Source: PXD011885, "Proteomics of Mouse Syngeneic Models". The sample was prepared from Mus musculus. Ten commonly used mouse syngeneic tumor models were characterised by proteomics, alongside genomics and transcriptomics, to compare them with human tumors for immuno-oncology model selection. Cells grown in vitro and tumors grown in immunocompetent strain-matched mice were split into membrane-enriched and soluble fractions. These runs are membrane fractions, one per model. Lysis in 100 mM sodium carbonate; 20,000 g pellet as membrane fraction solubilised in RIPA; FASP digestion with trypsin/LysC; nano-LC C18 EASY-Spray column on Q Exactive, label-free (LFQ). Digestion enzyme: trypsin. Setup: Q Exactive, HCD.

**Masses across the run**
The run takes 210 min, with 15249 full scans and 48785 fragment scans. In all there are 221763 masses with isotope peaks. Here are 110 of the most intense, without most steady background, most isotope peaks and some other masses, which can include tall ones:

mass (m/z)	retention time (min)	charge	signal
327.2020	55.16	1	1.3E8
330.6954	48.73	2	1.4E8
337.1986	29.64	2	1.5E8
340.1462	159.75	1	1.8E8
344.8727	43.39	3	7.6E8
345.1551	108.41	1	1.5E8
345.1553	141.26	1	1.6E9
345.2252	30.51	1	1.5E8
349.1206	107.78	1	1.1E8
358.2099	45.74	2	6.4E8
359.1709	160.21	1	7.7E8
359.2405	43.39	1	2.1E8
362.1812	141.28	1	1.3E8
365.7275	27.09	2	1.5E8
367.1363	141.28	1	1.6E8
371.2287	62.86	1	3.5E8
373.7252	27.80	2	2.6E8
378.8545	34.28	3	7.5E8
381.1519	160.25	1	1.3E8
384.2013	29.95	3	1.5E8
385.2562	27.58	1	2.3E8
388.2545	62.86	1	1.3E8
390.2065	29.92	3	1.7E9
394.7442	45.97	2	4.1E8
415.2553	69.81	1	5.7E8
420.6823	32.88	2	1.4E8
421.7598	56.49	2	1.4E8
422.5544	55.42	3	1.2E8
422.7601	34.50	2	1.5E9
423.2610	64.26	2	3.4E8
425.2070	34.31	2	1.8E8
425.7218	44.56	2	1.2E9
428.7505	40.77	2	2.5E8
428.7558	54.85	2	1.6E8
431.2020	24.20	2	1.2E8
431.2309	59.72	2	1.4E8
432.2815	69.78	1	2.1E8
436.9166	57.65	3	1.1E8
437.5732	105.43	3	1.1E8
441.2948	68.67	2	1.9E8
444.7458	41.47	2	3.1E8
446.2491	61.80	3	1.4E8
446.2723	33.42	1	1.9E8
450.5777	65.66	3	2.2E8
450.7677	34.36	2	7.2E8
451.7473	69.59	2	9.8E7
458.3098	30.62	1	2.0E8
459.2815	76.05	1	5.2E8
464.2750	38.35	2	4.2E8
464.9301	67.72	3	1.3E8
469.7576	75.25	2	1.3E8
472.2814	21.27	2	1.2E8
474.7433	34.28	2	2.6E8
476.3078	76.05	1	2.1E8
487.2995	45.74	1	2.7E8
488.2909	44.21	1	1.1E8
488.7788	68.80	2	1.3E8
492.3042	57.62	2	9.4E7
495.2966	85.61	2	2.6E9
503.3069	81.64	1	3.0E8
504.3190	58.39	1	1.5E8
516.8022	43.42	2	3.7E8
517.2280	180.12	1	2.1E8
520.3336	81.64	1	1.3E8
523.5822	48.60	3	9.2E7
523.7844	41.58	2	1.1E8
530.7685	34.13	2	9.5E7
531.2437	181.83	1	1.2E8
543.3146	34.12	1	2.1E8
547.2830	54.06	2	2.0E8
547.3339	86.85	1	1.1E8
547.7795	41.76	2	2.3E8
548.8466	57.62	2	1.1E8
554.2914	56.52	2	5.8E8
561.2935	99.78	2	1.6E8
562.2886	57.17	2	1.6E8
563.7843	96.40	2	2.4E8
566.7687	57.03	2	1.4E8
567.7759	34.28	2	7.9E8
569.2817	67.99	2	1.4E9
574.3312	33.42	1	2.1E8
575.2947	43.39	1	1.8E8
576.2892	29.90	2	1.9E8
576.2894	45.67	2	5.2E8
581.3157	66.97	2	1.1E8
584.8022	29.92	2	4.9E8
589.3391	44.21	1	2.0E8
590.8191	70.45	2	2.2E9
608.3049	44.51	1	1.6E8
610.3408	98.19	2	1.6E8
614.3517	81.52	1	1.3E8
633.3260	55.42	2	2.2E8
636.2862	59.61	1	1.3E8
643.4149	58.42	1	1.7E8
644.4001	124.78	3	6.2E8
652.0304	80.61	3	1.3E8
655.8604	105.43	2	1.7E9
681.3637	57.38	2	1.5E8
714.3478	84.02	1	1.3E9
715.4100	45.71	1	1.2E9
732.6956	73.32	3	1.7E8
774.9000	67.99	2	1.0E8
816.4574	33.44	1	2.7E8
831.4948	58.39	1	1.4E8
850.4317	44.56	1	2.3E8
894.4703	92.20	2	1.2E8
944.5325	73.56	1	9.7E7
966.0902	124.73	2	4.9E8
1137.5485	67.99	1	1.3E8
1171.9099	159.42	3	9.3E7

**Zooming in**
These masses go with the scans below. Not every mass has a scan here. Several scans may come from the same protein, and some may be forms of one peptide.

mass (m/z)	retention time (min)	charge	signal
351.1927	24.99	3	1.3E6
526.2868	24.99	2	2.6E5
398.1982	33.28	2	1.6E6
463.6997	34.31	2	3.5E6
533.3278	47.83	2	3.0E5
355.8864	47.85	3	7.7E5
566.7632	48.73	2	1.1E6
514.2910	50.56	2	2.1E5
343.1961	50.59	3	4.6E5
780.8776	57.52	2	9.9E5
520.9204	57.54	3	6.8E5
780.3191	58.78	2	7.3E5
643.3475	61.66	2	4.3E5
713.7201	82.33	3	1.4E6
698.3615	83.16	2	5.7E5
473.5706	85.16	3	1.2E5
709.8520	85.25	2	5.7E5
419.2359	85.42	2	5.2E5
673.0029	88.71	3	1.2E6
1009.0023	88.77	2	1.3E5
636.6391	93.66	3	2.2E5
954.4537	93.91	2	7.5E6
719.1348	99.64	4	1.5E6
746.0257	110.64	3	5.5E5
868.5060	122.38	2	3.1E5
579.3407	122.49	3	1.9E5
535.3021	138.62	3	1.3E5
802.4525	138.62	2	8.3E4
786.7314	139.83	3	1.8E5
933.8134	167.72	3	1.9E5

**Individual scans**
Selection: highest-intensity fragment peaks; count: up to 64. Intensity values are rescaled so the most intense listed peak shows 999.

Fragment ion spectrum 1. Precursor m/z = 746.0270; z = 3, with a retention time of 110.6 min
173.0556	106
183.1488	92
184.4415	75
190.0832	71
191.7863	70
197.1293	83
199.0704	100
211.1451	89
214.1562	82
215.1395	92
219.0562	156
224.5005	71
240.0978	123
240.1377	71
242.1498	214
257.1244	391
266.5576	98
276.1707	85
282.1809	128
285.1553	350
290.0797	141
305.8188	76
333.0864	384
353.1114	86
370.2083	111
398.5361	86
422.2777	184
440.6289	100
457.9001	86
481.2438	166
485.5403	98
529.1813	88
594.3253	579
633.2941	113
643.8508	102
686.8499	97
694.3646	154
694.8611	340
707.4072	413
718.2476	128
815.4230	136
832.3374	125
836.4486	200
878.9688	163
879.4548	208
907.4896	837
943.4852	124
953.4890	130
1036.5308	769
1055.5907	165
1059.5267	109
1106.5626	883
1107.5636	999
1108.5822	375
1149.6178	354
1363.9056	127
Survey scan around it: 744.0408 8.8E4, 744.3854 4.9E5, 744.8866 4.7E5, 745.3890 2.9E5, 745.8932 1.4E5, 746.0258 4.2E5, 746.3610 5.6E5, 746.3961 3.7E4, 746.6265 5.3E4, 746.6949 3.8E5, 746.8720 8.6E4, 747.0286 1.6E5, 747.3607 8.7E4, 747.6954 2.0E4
ID: GDC[Carbamidomethyl]EQQIQQLEAELGDFKK
P(correct): 99%
Fragment assignments: b2 at 173.0556, internal QI-CO at 214.1562, internal QI at 242.1498, internal QQ at 257.1244, internal FK at 276.1707, internal C[Carbamidomethyl]E at 290.0797, b3 at 333.0864, internal QQI at 370.2083, y3 at 422.2777, y5 at 594.3253, y12-H2O++ at 694.3646, y12-NH3++ at 694.8611, y6 at 707.4072, b6 at 718.2476, y14-NH3++ at 815.4230, y7 at 836.4486, y15-H2O++ at 878.9688, y15-NH3++ at 879.4548, y8 at 907.4896, y16-H2O++ at 943.4852, y9 at 1036.5308, y10 at 1149.6178

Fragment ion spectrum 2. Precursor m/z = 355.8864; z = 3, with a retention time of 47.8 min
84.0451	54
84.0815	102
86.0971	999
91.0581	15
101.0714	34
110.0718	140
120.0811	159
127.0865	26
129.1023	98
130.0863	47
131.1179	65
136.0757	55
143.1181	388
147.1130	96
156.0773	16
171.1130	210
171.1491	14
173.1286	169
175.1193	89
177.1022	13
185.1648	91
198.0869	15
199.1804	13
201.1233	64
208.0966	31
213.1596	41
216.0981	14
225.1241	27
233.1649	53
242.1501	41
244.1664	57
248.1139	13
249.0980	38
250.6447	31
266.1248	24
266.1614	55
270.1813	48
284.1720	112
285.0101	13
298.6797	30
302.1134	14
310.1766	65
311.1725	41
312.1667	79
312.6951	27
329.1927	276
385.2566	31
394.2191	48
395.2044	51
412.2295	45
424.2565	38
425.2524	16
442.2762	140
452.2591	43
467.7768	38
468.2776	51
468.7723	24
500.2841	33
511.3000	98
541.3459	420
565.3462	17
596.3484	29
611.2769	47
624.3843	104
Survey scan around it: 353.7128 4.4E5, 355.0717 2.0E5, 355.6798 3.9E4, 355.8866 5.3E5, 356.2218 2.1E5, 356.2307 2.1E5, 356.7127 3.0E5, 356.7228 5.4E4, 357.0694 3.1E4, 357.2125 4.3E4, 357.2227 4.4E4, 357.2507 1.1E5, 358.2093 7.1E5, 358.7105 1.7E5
ID: LQSLLVQHK
P(correct): 99%
Fragment assignments: immonium Q-NH3 at 84.0451, immonium K-NH3 at 84.0815, immonium L/I at 86.0971, immonium Q at 101.0714, immonium H at 110.0718, y1-H2O at 129.1023, y1-NH3 at 130.0863, y1 at 147.1130, b2-NH3 at 225.1241, b2 at 242.1501, y2-H2O at 266.1614, y2 at 284.1720, b3-H2O at 311.1725, y5++ at 312.6951, y3-H2O at 394.2191, y3-NH3 at 395.2044, y3 at 412.2295, b4-H2O at 424.2565, y8-H2O++ at 467.7768, y4 at 511.3000, y5 at 624.3843

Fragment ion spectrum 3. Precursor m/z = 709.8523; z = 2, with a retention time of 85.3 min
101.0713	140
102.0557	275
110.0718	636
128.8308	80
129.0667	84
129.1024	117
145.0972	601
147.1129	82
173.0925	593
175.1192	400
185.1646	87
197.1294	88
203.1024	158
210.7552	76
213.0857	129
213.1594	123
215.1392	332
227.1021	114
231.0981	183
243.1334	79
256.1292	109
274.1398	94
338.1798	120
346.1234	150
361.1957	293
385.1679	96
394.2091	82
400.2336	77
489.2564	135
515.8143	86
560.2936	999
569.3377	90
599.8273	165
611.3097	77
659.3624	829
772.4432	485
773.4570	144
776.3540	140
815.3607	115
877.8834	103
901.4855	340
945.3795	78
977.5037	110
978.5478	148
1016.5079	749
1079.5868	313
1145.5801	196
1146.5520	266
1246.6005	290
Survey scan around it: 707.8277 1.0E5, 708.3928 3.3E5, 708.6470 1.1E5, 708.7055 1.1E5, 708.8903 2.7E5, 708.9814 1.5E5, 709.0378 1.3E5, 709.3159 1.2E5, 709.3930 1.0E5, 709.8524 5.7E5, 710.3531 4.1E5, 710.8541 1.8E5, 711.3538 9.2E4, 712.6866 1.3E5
ID: TATEDELVAQWR
P(correct): 99%
Fragment assignments: immonium Q at 101.0713, immonium E at 102.0557, a2 at 145.0972, b2 at 173.0925, y1 at 175.1192, internal LV-CO at 185.1646, internal TE-CO at 203.1024, internal TE-H2O at 213.0857, internal LV at 213.1594, internal EL-CO at 215.1392, internal TE at 231.0981, internal EL at 243.1334, b3-H2O at 256.1292, b3 at 274.1398, internal TED at 346.1234, y2 at 361.1957, b4-H2O at 385.1679, y3 at 489.2564, y4 at 560.2936, y5 at 659.3624, y6 at 772.4432, y7 at 901.4855, y8 at 1016.5079, y9 at 1145.5801, y10 at 1246.6005

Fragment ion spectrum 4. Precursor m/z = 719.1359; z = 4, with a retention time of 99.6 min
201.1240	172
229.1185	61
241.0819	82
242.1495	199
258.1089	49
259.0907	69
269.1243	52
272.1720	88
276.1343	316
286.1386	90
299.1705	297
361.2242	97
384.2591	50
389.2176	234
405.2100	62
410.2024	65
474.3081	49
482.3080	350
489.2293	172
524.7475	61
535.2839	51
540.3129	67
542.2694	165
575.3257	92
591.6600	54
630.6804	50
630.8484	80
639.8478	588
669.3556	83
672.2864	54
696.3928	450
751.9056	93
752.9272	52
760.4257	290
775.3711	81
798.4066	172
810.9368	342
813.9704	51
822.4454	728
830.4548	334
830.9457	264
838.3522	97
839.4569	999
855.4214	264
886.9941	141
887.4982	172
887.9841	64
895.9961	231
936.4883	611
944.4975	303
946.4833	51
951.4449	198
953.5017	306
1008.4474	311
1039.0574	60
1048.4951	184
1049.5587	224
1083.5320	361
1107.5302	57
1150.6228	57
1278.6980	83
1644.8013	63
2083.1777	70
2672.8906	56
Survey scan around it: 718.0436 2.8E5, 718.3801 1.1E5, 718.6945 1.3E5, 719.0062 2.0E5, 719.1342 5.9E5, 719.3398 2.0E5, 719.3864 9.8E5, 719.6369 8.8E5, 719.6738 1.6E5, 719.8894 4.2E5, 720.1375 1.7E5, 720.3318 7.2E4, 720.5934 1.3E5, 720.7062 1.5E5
ID: LQGLQEEGLDLGTQIEAVRPLAHGNSK
P(correct): 99%
Fragment assignments: internal LD-CO at 201.1240, internal LD at 229.1185, internal EE-H2O at 241.0819, b2 at 242.1495, internal QE at 258.1089, internal EE at 259.0907, internal GLD at 286.1386, b3 at 299.1705, y4 at 405.2100, b5 at 540.3129, y5 at 542.2694, y11++ at 575.3257, y12-H2O++ at 630.8484, y12++ at 639.8478, b6 at 669.3556, y13++ at 696.3928, y14-NH3++ at 751.9056, y14++ at 760.4257, b7 at 798.4066, y15++ at 810.9368, y16-H2O++ at 830.4548, y16-NH3++ at 830.9457, y16++ at 839.4569, b8 at 855.4214, y17-H2O++ at 886.9941, y17-NH3++ at 887.4982, y17++ at 895.9961, y18-H2O++ at 944.4975, y18++ at 953.5017, b10 at 1083.5320, y12 at 1278.6980

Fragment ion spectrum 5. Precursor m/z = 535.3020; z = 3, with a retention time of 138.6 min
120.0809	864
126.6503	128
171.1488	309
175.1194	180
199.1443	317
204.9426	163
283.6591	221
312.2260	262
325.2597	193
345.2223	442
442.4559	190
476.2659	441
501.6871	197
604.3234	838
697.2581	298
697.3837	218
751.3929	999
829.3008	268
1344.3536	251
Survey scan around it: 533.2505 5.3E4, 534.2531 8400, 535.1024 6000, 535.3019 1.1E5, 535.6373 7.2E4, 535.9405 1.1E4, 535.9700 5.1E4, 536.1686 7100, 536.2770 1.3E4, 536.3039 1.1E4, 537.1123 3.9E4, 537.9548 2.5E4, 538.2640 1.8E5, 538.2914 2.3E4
ID: VVLLEDLAFQMGLR
P(correct): 99%
Fragment assignments: immonium F at 120.0809, a2 at 171.1488, y1 at 175.1194, b2 at 199.1443, b3 at 312.2260, y3 at 345.2223, y4 at 476.2659, y5 at 604.3234, y6 at 751.3929

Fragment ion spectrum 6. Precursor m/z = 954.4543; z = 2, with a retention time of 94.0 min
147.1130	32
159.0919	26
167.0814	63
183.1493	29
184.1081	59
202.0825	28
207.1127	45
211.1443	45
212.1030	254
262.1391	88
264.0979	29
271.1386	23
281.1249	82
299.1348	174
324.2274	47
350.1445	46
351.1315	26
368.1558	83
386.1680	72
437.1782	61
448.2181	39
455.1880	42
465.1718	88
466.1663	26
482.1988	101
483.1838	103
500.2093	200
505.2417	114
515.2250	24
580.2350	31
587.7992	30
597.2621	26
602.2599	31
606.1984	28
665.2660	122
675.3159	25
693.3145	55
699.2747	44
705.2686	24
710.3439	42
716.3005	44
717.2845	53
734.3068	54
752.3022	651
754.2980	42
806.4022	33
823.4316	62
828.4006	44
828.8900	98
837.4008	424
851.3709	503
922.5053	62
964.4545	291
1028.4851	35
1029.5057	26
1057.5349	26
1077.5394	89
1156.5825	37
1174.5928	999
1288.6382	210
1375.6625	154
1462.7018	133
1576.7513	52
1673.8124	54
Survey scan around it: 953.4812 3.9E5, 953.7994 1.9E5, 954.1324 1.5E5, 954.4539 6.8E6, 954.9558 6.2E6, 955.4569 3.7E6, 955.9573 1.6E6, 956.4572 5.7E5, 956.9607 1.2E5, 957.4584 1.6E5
ID: FSPNSSNPIIVSC[Carbamidomethyl]GWDK
P(correct): 99%
Fragment assignments: y1 at 147.1130, immonium W at 159.0919, internal PI-CO at 183.1493, internal PN-CO at 184.1081, internal NS at 202.0825, a2 at 207.1127, internal PI at 211.1443, internal PN at 212.1030, y2 at 262.1391, internal SPN-H2O at 281.1249, internal SPN at 299.1348, internal PII at 324.2274, internal SPNS at 386.1680, y3 at 448.2181, internal PNSSN at 500.2093, y4 at 505.2417, b5-H2O at 515.2250, y10++ at 587.7992, internal PNSSNP at 597.2621, b6-H2O at 602.2599, y5 at 665.2660, b7-H2O at 716.3005, b7-NH3 at 717.2845, b7 at 734.3068, y6 at 752.3022, y15-H2O++ at 828.4006, y15-NH3++ at 828.8900, y15++ at 837.4008, y7 at 851.3709, y8 at 964.4545, b10 at 1057.5349, y9 at 1077.5394, y10 at 1174.5928, y11 at 1288.6382, y12 at 1375.6625, y13 at 1462.7018, y14 at 1576.7513, y15 at 1673.8124

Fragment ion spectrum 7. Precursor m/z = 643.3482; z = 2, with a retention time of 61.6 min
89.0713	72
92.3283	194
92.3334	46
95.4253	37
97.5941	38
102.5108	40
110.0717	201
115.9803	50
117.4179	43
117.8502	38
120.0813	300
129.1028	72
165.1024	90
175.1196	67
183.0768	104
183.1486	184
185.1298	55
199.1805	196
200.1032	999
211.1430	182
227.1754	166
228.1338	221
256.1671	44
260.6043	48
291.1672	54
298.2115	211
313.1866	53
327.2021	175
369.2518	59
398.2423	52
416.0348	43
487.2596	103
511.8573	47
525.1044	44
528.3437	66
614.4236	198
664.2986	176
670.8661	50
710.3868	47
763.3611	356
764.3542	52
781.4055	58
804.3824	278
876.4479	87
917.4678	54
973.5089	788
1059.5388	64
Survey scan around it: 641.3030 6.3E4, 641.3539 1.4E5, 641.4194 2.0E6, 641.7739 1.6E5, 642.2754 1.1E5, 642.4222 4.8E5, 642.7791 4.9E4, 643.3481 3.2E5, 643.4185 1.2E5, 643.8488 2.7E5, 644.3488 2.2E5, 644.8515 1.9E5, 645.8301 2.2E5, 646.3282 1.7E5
ID: AQIPIVGSNGSSR
P(correct): 99%
Fragment assignments: y1 at 175.1196, b2-NH3 at 183.0768, internal IP-CO at 183.1486, b2 at 200.1032, internal IP at 211.1430, b3 at 313.1866, y10++ at 487.2596, y7 at 664.2986, y8 at 763.3611, y9 at 876.4479, y10 at 973.5089

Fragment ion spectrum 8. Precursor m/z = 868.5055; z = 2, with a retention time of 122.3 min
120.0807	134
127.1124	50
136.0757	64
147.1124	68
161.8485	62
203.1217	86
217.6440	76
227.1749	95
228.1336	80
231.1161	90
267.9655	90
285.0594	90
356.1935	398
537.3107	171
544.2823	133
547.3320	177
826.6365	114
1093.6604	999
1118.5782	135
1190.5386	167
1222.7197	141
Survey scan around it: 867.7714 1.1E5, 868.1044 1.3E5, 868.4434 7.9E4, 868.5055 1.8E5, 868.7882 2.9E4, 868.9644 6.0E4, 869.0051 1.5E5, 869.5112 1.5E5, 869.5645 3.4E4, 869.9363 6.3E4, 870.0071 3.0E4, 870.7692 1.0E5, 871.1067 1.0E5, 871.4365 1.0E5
ID: MVVALEPPVELQLGLK
P(correct): 90%
Fragment assignments: y1 at 147.1124, a2 at 203.1217, b2 at 231.1161, y10++ at 547.3320, y10 at 1093.6604

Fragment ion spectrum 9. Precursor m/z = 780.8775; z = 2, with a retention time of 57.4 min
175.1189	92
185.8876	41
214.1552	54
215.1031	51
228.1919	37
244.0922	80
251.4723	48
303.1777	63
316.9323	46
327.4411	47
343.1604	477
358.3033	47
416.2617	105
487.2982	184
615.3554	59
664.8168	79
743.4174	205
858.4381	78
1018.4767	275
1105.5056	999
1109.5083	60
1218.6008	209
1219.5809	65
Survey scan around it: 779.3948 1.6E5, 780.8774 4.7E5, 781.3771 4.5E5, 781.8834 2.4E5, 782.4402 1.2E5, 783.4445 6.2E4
ID: VDQISC[Carbamidomethyl]DQQALQR
P(correct): 99%
Fragment assignments: y1 at 175.1189, b2 at 215.1031, internal DQ at 244.0922, y2 at 303.1777, b3 at 343.1604, y3 at 416.2617, y4 at 487.2982, y5 at 615.3554, y11-H2O++ at 664.8168, y6 at 743.4174, y7 at 858.4381, y8 at 1018.4767, y9 at 1105.5056, y10 at 1218.6008

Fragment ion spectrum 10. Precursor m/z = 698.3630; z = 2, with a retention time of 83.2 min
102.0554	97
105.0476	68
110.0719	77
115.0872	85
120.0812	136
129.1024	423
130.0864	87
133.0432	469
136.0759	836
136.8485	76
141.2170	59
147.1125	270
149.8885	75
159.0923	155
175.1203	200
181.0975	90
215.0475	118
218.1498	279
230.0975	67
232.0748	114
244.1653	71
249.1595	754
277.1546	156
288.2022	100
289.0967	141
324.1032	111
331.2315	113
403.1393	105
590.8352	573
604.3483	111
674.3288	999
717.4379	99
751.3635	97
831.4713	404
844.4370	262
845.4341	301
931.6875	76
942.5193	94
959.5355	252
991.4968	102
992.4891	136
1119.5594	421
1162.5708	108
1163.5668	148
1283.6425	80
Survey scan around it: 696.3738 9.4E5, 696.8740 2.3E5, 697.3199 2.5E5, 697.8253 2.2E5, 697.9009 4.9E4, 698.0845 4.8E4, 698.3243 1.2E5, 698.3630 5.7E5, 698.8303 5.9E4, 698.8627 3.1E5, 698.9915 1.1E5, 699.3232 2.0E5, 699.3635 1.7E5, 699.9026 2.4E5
ID: IYC[Carbamidomethyl]QNLC[Carbamidomethyl]LLAK
P(correct): 99%
Fragment assignments: y1-H2O at 129.1024, y1-NH3 at 130.0864, immonium C(cam) at 133.0432, immonium Y at 136.0759, y1 at 147.1125, y2 at 218.1498, a2 at 249.1595, b2 at 277.1546, internal YC[Carbamidomethyl] at 324.1032, y3 at 331.2315, y5 at 604.3483, y6 at 717.4379, y7 at 831.4713, y8-NH3 at 942.5193, y8 at 959.5355, y9 at 1119.5594
Probably mixed in: AC[Carbamidomethyl]GNFGIPC[Carbamidomethyl]ELR (2+), giving y1 at 175.1203, b2 at 232.0748, y2 at 288.2022, b3 at 289.0967, b4 at 403.1393, y5 at 674.3288, y7 at 844.4370, y8 at 991.4968, y10 at 1162.5708

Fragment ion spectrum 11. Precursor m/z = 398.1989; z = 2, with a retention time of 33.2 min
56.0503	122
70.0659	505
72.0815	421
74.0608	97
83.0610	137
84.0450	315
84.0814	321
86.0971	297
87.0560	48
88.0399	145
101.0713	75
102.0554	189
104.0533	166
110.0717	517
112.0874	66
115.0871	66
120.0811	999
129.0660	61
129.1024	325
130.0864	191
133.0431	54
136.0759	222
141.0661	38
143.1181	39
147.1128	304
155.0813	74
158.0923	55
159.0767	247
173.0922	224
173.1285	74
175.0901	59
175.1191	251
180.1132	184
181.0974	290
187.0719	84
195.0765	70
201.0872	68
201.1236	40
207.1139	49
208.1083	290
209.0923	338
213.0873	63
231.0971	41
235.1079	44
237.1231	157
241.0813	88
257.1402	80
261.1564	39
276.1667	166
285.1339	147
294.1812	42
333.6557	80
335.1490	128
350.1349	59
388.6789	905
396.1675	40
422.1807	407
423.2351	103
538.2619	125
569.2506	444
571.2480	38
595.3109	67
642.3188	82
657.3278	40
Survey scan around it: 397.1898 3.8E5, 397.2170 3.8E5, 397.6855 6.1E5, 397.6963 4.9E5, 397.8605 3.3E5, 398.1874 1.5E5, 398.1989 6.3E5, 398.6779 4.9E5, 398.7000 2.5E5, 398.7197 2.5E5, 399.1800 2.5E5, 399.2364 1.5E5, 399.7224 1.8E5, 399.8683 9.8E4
ID: AEYDAVK
P(correct): 60%
Fragment assignments: immonium V at 72.0815, immonium E-H2O at 84.0450, immonium K-NH3 at 84.0814, immonium D at 88.0399, immonium E at 102.0554, y1-H2O at 129.1024, y1-NH3 at 130.0864, immonium Y at 136.0759, y1 at 147.1128, a2 at 173.0922, b2 at 201.0872, y5 at 595.3109

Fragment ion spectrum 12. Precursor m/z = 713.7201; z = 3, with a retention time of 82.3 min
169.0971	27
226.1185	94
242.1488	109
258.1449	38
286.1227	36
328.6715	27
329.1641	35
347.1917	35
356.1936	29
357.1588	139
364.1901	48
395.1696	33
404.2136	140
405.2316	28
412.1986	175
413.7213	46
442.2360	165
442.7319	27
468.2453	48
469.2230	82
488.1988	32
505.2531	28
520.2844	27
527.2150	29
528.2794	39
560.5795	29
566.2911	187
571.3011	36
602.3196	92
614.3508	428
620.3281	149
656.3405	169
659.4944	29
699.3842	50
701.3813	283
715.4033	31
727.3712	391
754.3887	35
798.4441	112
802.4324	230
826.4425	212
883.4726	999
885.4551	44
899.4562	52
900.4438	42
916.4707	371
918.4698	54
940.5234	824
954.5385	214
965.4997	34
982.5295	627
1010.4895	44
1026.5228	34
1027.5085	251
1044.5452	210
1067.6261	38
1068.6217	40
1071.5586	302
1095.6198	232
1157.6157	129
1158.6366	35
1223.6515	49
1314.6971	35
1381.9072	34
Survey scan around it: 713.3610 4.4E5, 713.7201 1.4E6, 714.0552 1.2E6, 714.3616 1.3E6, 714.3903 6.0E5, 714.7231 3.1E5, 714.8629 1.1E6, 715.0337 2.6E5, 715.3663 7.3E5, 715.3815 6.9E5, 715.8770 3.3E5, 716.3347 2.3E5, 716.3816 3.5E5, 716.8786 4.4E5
ID: RLEEQAVGVIQNTSPLGAEK
P(correct): 99%
Fragment assignments: internal IQ at 242.1488, y2-H2O at 258.1449, b5++ at 328.6715, y3 at 347.1917, internal IQN at 356.1936, b6++ at 364.1901, y4 at 404.2136, b7++ at 413.7213, b8++ at 442.2360, internal PLGAE at 468.2453, b4 at 528.2794, y6 at 614.3508, y12-NH3++ at 620.3281, b5 at 656.3405, y7 at 701.3813, b6 at 727.3712, b14-H2O++ at 754.3887, a7 at 798.4441, y8 at 802.4324, b7 at 826.4425, b8 at 883.4726, y9-NH3 at 899.4562, y9 at 916.4707, a9 at 954.5385, b9-NH3 at 965.4997, b9 at 982.5295, y10-H2O at 1026.5228, y10-NH3 at 1027.5085, y10 at 1044.5452, a10 at 1067.6261, a10 M+1 at 1068.6217, b10 at 1095.6198, y11 at 1157.6157
Probably mixed in: MGPAMGPALGAGIER (2+), giving b3 at 286.1227, b4 at 357.1588, b5 at 488.1988, y10 at 940.5234, y11 at 1071.5586

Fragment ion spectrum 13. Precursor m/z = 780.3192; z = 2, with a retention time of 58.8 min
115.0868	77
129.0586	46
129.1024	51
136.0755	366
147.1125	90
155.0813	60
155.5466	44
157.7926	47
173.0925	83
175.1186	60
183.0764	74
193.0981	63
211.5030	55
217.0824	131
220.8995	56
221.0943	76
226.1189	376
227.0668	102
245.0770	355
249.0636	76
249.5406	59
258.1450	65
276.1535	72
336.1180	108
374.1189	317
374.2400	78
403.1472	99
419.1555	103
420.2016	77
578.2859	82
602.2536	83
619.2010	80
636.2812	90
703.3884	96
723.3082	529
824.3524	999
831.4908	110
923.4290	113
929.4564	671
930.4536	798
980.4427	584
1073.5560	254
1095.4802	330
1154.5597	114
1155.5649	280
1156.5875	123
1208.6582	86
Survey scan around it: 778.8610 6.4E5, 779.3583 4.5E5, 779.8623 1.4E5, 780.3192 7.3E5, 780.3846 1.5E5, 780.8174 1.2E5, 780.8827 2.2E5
ID: EDGYDGVTSTDNMR
P(correct): 99%
Fragment assignments: immonium Y at 136.0755, y1 at 175.1186, a2 at 217.0824, b2-H2O at 227.0668, b2 at 245.0770, internal GVT at 258.1450, internal DGY at 336.1180, y3 at 420.2016, b6-H2O at 619.2010, y5 at 636.2812, y6 at 723.3082, y7 at 824.3524, y8 at 923.4290, y9 at 980.4427, y10 at 1095.4802
Probably mixed in: EASDPQPEDVDGGLK (2+), giving y1 at 147.1125, y4 at 374.2400, b4 at 403.1472, y9 at 929.4564, y11 at 1154.5597

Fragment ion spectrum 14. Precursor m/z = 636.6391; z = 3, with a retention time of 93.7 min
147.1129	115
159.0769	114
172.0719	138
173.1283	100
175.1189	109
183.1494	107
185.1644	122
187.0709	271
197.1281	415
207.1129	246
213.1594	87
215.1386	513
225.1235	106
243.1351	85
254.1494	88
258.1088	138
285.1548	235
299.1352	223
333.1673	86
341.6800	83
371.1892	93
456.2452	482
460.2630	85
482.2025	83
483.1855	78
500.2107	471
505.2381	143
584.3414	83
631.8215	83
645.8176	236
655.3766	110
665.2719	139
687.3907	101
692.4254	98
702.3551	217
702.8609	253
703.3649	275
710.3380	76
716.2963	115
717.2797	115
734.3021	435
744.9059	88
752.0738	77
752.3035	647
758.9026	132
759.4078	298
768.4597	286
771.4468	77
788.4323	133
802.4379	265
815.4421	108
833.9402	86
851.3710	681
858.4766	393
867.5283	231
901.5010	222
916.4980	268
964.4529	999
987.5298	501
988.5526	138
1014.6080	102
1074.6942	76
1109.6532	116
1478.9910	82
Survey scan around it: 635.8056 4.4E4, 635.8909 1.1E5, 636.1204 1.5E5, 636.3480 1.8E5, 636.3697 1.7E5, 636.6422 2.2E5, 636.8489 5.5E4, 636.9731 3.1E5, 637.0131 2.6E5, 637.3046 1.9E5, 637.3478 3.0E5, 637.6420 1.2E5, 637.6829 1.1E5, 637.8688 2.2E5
The same neutral mass as scan 6, at another charge and at about the same time. Recurring here: that scan's b7, y1, y4, y5, y6, y7 and y8.
ID: FSPNSSNPIIVSC[Carbamidomethyl]GWDK
P(correct): 90%
Fragment assignments: y1 at 147.1129, a2 at 207.1129, internal SPN at 299.1352, internal PNSSN at 500.2107, y4 at 505.2381, y5 at 665.2719, b7-H2O at 716.2963, b7-NH3 at 717.2797, b7 at 734.3021, y6 at 752.3035, y7 at 851.3710, y8 at 964.4529

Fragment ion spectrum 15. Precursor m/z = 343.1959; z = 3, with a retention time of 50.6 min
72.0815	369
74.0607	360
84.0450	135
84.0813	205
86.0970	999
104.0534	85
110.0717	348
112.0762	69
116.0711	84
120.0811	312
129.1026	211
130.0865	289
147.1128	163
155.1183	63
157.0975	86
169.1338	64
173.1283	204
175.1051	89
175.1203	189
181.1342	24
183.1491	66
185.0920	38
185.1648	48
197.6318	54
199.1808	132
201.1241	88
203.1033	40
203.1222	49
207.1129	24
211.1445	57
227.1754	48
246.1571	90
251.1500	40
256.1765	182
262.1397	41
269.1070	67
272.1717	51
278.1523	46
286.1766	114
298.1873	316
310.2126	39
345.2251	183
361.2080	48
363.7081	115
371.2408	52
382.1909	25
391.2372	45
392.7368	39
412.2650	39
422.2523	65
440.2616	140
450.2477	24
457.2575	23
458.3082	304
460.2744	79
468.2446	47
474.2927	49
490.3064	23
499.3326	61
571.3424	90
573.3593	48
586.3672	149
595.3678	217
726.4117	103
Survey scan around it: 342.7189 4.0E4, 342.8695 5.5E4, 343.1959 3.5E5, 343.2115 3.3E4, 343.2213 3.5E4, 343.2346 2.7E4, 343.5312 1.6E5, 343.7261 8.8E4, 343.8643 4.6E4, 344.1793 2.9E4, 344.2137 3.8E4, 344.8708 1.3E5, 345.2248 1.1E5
ID: TTVMHLVAR
P(correct): 99%
Fragment assignments: immonium V at 72.0815, a1 at 74.0607, immonium L/I at 86.0970, immonium M at 104.0534, immonium H at 110.0717, internal TV-CO at 173.1283, a2 at 175.1051, y1 at 175.1203, b2-H2O at 185.0920, internal TV at 201.1241, b2 at 203.1033, y2 at 246.1571, internal HL at 251.1500, internal MH at 269.1070, y5++ at 298.1873, y3 at 345.2251, y6++ at 363.7081, internal MHL at 382.1909, y4 at 458.3082, y5 at 595.3678, y6 at 726.4117

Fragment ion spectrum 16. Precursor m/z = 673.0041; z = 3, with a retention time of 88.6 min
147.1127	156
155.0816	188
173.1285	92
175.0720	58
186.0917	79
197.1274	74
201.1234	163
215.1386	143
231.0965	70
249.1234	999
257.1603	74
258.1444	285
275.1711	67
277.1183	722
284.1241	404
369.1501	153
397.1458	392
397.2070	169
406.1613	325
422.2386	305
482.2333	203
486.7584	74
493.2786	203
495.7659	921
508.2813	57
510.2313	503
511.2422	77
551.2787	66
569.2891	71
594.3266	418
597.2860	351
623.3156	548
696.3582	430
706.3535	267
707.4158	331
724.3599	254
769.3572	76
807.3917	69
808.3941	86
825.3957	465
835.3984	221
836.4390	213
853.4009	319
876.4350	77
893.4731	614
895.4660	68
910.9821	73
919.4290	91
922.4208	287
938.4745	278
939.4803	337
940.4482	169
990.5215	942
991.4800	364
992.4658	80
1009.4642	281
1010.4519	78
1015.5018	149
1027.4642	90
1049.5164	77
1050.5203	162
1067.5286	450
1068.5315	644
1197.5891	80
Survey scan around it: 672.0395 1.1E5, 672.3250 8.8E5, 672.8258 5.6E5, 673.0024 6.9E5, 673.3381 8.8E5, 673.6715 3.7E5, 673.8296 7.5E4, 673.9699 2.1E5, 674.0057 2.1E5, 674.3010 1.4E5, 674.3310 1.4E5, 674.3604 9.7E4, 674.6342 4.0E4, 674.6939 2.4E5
ID: DSGHLLTESSPGELTAFQK
P(correct): 99%
Fragment assignments: y1 at 147.1127, internal PG at 155.0816, a2 at 175.0720, internal LT-H2O at 197.1274, internal LT at 215.1386, internal TE at 231.0965, y2-H2O at 257.1603, y2-NH3 at 258.1444, y2 at 275.1711, internal PGE at 284.1241, a4 at 369.1501, b4 at 397.1458, internal PGEL at 397.2070, y3 at 422.2386, a5 at 482.2333, y9-H2O++ at 486.7584, y4 at 493.2786, y9++ at 495.7659, b5 at 510.2313, internal PGELTA at 569.2891, y5 at 594.3266, b6 at 623.3156, b7-H2O at 706.3535, y6 at 707.4158, b7 at 724.3599, b8-H2O at 835.3984, y7 at 836.4390, b8 at 853.4009, y8-NH3 at 876.4350, y8 at 893.4731, b9-H2O at 922.4208, b9 at 940.4482, y9 at 990.5215, b10-H2O at 1009.4642, b10 at 1027.4642
Probably mixed in: FEELEVSSFEK (2+), giving b2 at 277.1183, b3 at 406.1613, y5 at 597.2860, y6 at 696.3582, y7 at 825.3957, y9 at 1067.5286

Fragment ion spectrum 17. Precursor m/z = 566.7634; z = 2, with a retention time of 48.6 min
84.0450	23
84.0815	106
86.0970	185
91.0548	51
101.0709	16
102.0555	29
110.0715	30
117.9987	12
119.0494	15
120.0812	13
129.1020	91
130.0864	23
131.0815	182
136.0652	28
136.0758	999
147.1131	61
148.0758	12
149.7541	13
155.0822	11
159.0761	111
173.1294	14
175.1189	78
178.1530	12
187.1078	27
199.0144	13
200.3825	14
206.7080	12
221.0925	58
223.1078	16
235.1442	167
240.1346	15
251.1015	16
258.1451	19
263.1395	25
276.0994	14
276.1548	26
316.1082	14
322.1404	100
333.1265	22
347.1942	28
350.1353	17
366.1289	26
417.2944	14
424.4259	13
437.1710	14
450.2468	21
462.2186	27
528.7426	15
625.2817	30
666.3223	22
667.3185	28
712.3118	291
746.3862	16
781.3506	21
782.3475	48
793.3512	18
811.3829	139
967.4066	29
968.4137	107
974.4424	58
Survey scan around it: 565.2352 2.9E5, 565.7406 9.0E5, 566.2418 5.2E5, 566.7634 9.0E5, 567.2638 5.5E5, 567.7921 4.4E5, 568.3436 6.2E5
ID: SAYVSYDAEK
P(correct): 99%
Fragment assignments: immonium E-H2O at 84.0450, immonium K-NH3 at 84.0815, immonium E at 102.0555, y1-H2O at 129.1020, y1-NH3 at 130.0864, a2 at 131.0815, immonium Y at 136.0758, y1 at 147.1131, b2 at 159.0761, internal VS at 187.1078, internal SY-CO at 223.1078, internal YV-CO at 235.1442, internal SY at 251.1015, y2-H2O at 258.1451, internal YV at 263.1395, y2 at 276.1548, b3 at 322.1404, y3 at 347.1942, internal SYD at 366.1289, y4 at 462.2186, y5 at 625.2817, y6 at 712.3118, y7 at 811.3829, y8 at 974.4424
Probably mixed in: YGEDSEQFR (2+), giving y1 at 175.1189, b2 at 221.0925, b3 at 350.1353, y3 at 450.2468, y5 at 666.3223, y6 at 781.3506, y8 at 967.4066

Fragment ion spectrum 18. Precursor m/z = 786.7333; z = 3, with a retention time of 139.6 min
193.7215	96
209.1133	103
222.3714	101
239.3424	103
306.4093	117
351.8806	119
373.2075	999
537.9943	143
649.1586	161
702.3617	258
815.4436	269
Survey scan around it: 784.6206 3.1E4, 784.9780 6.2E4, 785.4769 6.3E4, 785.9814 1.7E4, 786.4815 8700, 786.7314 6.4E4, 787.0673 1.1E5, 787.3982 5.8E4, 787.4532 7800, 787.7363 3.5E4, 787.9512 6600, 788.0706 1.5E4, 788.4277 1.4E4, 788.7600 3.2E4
ID: LWDAESQEAGLETLLSEIPEK
P(correct): 60%
Fragment assignments: y3 at 373.2075, y6 at 702.3617, y7 at 815.4436

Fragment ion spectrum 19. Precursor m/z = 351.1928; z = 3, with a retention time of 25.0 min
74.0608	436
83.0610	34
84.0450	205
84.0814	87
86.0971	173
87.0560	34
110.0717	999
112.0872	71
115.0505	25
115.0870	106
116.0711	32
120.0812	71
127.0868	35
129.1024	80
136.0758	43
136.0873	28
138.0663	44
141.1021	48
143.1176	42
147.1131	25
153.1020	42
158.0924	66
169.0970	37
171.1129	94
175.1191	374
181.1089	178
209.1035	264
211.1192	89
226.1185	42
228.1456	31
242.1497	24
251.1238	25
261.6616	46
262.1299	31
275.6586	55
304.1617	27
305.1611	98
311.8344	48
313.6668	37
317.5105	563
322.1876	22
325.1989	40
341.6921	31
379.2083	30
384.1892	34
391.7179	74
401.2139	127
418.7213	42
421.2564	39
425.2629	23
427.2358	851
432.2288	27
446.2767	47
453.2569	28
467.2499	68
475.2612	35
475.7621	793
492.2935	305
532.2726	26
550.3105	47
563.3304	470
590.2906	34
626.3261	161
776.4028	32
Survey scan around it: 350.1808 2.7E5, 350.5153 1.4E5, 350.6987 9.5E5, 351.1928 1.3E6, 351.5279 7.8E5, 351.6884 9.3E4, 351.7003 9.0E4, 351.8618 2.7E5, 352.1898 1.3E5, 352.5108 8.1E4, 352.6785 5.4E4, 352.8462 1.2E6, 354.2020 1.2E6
ID: TPARPQPER
P(correct): 99%
Fragment assignments: a1 at 74.0608, immonium E-H2O at 84.0450, immonium R-NH3 at 112.0872, y1-NH3 at 158.0924, a2 at 171.1129, y1 at 175.1191, a3 at 242.1497, y2 at 304.1617, y5++ at 313.6668, y8+++ at 317.5105, internal PAR at 325.1989, y3-NH3 at 384.1892, y6++ at 391.7179, y3 at 401.2139, y7-NH3++ at 418.7213, y7++ at 427.2358, internal ARPQ at 453.2569, y8-NH3++ at 467.2499, y8++ at 475.7621, internal PARPQ at 550.3105, y5 at 626.3261

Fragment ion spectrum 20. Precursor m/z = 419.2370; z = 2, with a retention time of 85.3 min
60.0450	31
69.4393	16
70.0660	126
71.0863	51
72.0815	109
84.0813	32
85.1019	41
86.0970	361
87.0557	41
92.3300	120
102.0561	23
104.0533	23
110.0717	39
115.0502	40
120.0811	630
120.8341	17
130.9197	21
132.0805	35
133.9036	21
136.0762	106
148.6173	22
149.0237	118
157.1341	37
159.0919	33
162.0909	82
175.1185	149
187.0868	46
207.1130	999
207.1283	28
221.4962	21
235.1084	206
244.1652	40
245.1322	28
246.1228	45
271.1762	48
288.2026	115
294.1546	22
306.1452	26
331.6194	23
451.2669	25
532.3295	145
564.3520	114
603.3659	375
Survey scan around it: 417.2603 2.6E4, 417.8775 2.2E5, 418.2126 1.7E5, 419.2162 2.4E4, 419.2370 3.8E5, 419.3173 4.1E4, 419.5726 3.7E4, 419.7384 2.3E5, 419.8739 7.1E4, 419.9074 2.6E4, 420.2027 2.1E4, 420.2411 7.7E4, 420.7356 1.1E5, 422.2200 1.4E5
ID: SFALMLR
P(correct): 90%
Fragment assignments: a1 at 60.0450, immonium L/I at 86.0970, immonium M at 104.0533, immonium F at 120.0811, y1 at 175.1185, a2 at 207.1130, b2 at 235.1084, internal LM at 245.1322, y2-NH3 at 271.1762, y2 at 288.2026, b3 at 306.1452, y4 at 532.3295, y5 at 603.3659

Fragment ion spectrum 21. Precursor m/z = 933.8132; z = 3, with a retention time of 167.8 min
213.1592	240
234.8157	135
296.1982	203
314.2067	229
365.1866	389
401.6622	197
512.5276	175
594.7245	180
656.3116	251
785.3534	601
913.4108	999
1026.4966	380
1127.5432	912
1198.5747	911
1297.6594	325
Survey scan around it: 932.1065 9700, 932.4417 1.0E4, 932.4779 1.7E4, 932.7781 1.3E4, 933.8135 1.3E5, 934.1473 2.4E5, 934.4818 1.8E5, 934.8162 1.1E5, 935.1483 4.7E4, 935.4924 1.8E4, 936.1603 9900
ID: LVTFPDLQSLSDSVVATIQEYQSMK
P(correct): 90%
Fragment assignments: b2 at 213.1592, b3-H2O at 296.1982, b3 at 314.2067, y3 at 365.1866, y5 at 656.3116, y6 at 785.3534, y7 at 913.4108, y8 at 1026.4966, y9 at 1127.5432, y10 at 1198.5747, y11 at 1297.6594

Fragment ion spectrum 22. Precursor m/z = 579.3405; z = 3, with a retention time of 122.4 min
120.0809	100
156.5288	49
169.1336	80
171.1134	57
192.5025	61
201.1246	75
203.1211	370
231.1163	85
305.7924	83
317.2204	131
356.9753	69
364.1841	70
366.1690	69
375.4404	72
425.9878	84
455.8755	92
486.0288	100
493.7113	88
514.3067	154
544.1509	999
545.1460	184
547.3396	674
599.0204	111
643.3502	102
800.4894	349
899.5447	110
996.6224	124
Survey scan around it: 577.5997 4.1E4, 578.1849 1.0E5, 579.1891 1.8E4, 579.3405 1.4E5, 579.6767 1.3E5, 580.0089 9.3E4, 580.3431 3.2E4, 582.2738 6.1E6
ID: MVVALEPPVELQLGLK
P(correct): 90%
Fragment assignments: internal VA at 171.1134, a2 at 203.1211, b2 at 231.1163, y3 at 317.2204, b5 at 514.3067, y10++ at 547.3396, b6 at 643.3502, y7 at 800.4894, y8 at 899.5447, y9 at 996.6224

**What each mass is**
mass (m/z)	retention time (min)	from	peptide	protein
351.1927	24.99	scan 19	TPARPQPER	H1f10
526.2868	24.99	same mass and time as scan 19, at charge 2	TPARPQPER	H1f10
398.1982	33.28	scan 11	AEYDAVK (uncertain)	Syne3, if the peptide is right
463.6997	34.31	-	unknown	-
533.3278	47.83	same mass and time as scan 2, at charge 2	LQSLLVQHK	Syne3
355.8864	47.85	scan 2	LQSLLVQHK	Syne3
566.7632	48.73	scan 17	SAYVSYDAEK	Tmem106b
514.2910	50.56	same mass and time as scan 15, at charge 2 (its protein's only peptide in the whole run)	TTVMHLVAR	Ubl3 (rests on one peptide)
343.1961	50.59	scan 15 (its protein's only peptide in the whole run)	TTVMHLVAR	Ubl3 (rests on one peptide)
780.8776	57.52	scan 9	VDQISC[Carbamidomethyl]DQQALQR	Syne3
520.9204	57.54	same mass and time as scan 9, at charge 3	VDQISC[Carbamidomethyl]DQQALQR	Syne3
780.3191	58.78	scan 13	EDGYDGVTSTDNMR	Tmem106b
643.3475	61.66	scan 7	AQIPIVGSNGSSR	Slc6a9
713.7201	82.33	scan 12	RLEEQAVGVIQNTSPLGAEK	Syne3
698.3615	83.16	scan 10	IYC[Carbamidomethyl]QNLC[Carbamidomethyl]LLAK	Kat7 (or a close relative)
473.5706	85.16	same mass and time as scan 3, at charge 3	TATEDELVAQWR	Syne3
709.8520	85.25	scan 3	TATEDELVAQWR	Syne3
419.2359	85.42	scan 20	SFALMLR	Syne3
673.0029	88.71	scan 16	DSGHLLTESSPGELTAFQK	Syne3
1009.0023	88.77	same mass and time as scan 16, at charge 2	DSGHLLTESSPGELTAFQK	Syne3
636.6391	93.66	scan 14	FSPNSSNPIIVSC[Carbamidomethyl]GWDK	Rack1
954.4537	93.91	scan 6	FSPNSSNPIIVSC[Carbamidomethyl]GWDK	Rack1
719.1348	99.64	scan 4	LQGLQEEGLDLGTQIEAVRPLAHGNSK	Syne3
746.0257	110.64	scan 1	GDC[Carbamidomethyl]EQQIQQLEAELGDFKK	Syne3
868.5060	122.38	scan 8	MVVALEPPVELQLGLK	Syne3
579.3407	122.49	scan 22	MVVALEPPVELQLGLK	Syne3
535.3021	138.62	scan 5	VVLLEDLAFQMGLR	Ddrgk1
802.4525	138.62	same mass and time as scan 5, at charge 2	VVLLEDLAFQMGLR	Ddrgk1
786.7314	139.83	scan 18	LWDAESQEAGLETLLSEIPEK (uncertain)	Syne3, if the peptide is right
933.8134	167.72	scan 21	LVTFPDLQSLSDSVVATIQEYQSMK	Syne3

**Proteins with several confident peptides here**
- Scans 1, 2, 3, 4, 8, 9, 12, 16, 20, 21 and 22: 10 peptides of Nesprin-3 (Syne3, Q4FZC9). These scans cover residues 132-147, 278-297, 331-349, 365-376, 402-426, 542-550, 590-616, 621-633, 889-907 and 962-968 of its 975 residues. Scans 11 and 18 may belong here too.
- Scans 13 and 17: 2 peptides of Transmembrane protein 106B (Tmem106b, Q80X71). These scans cover residues 15-28 and 131-140 of its 275 residues.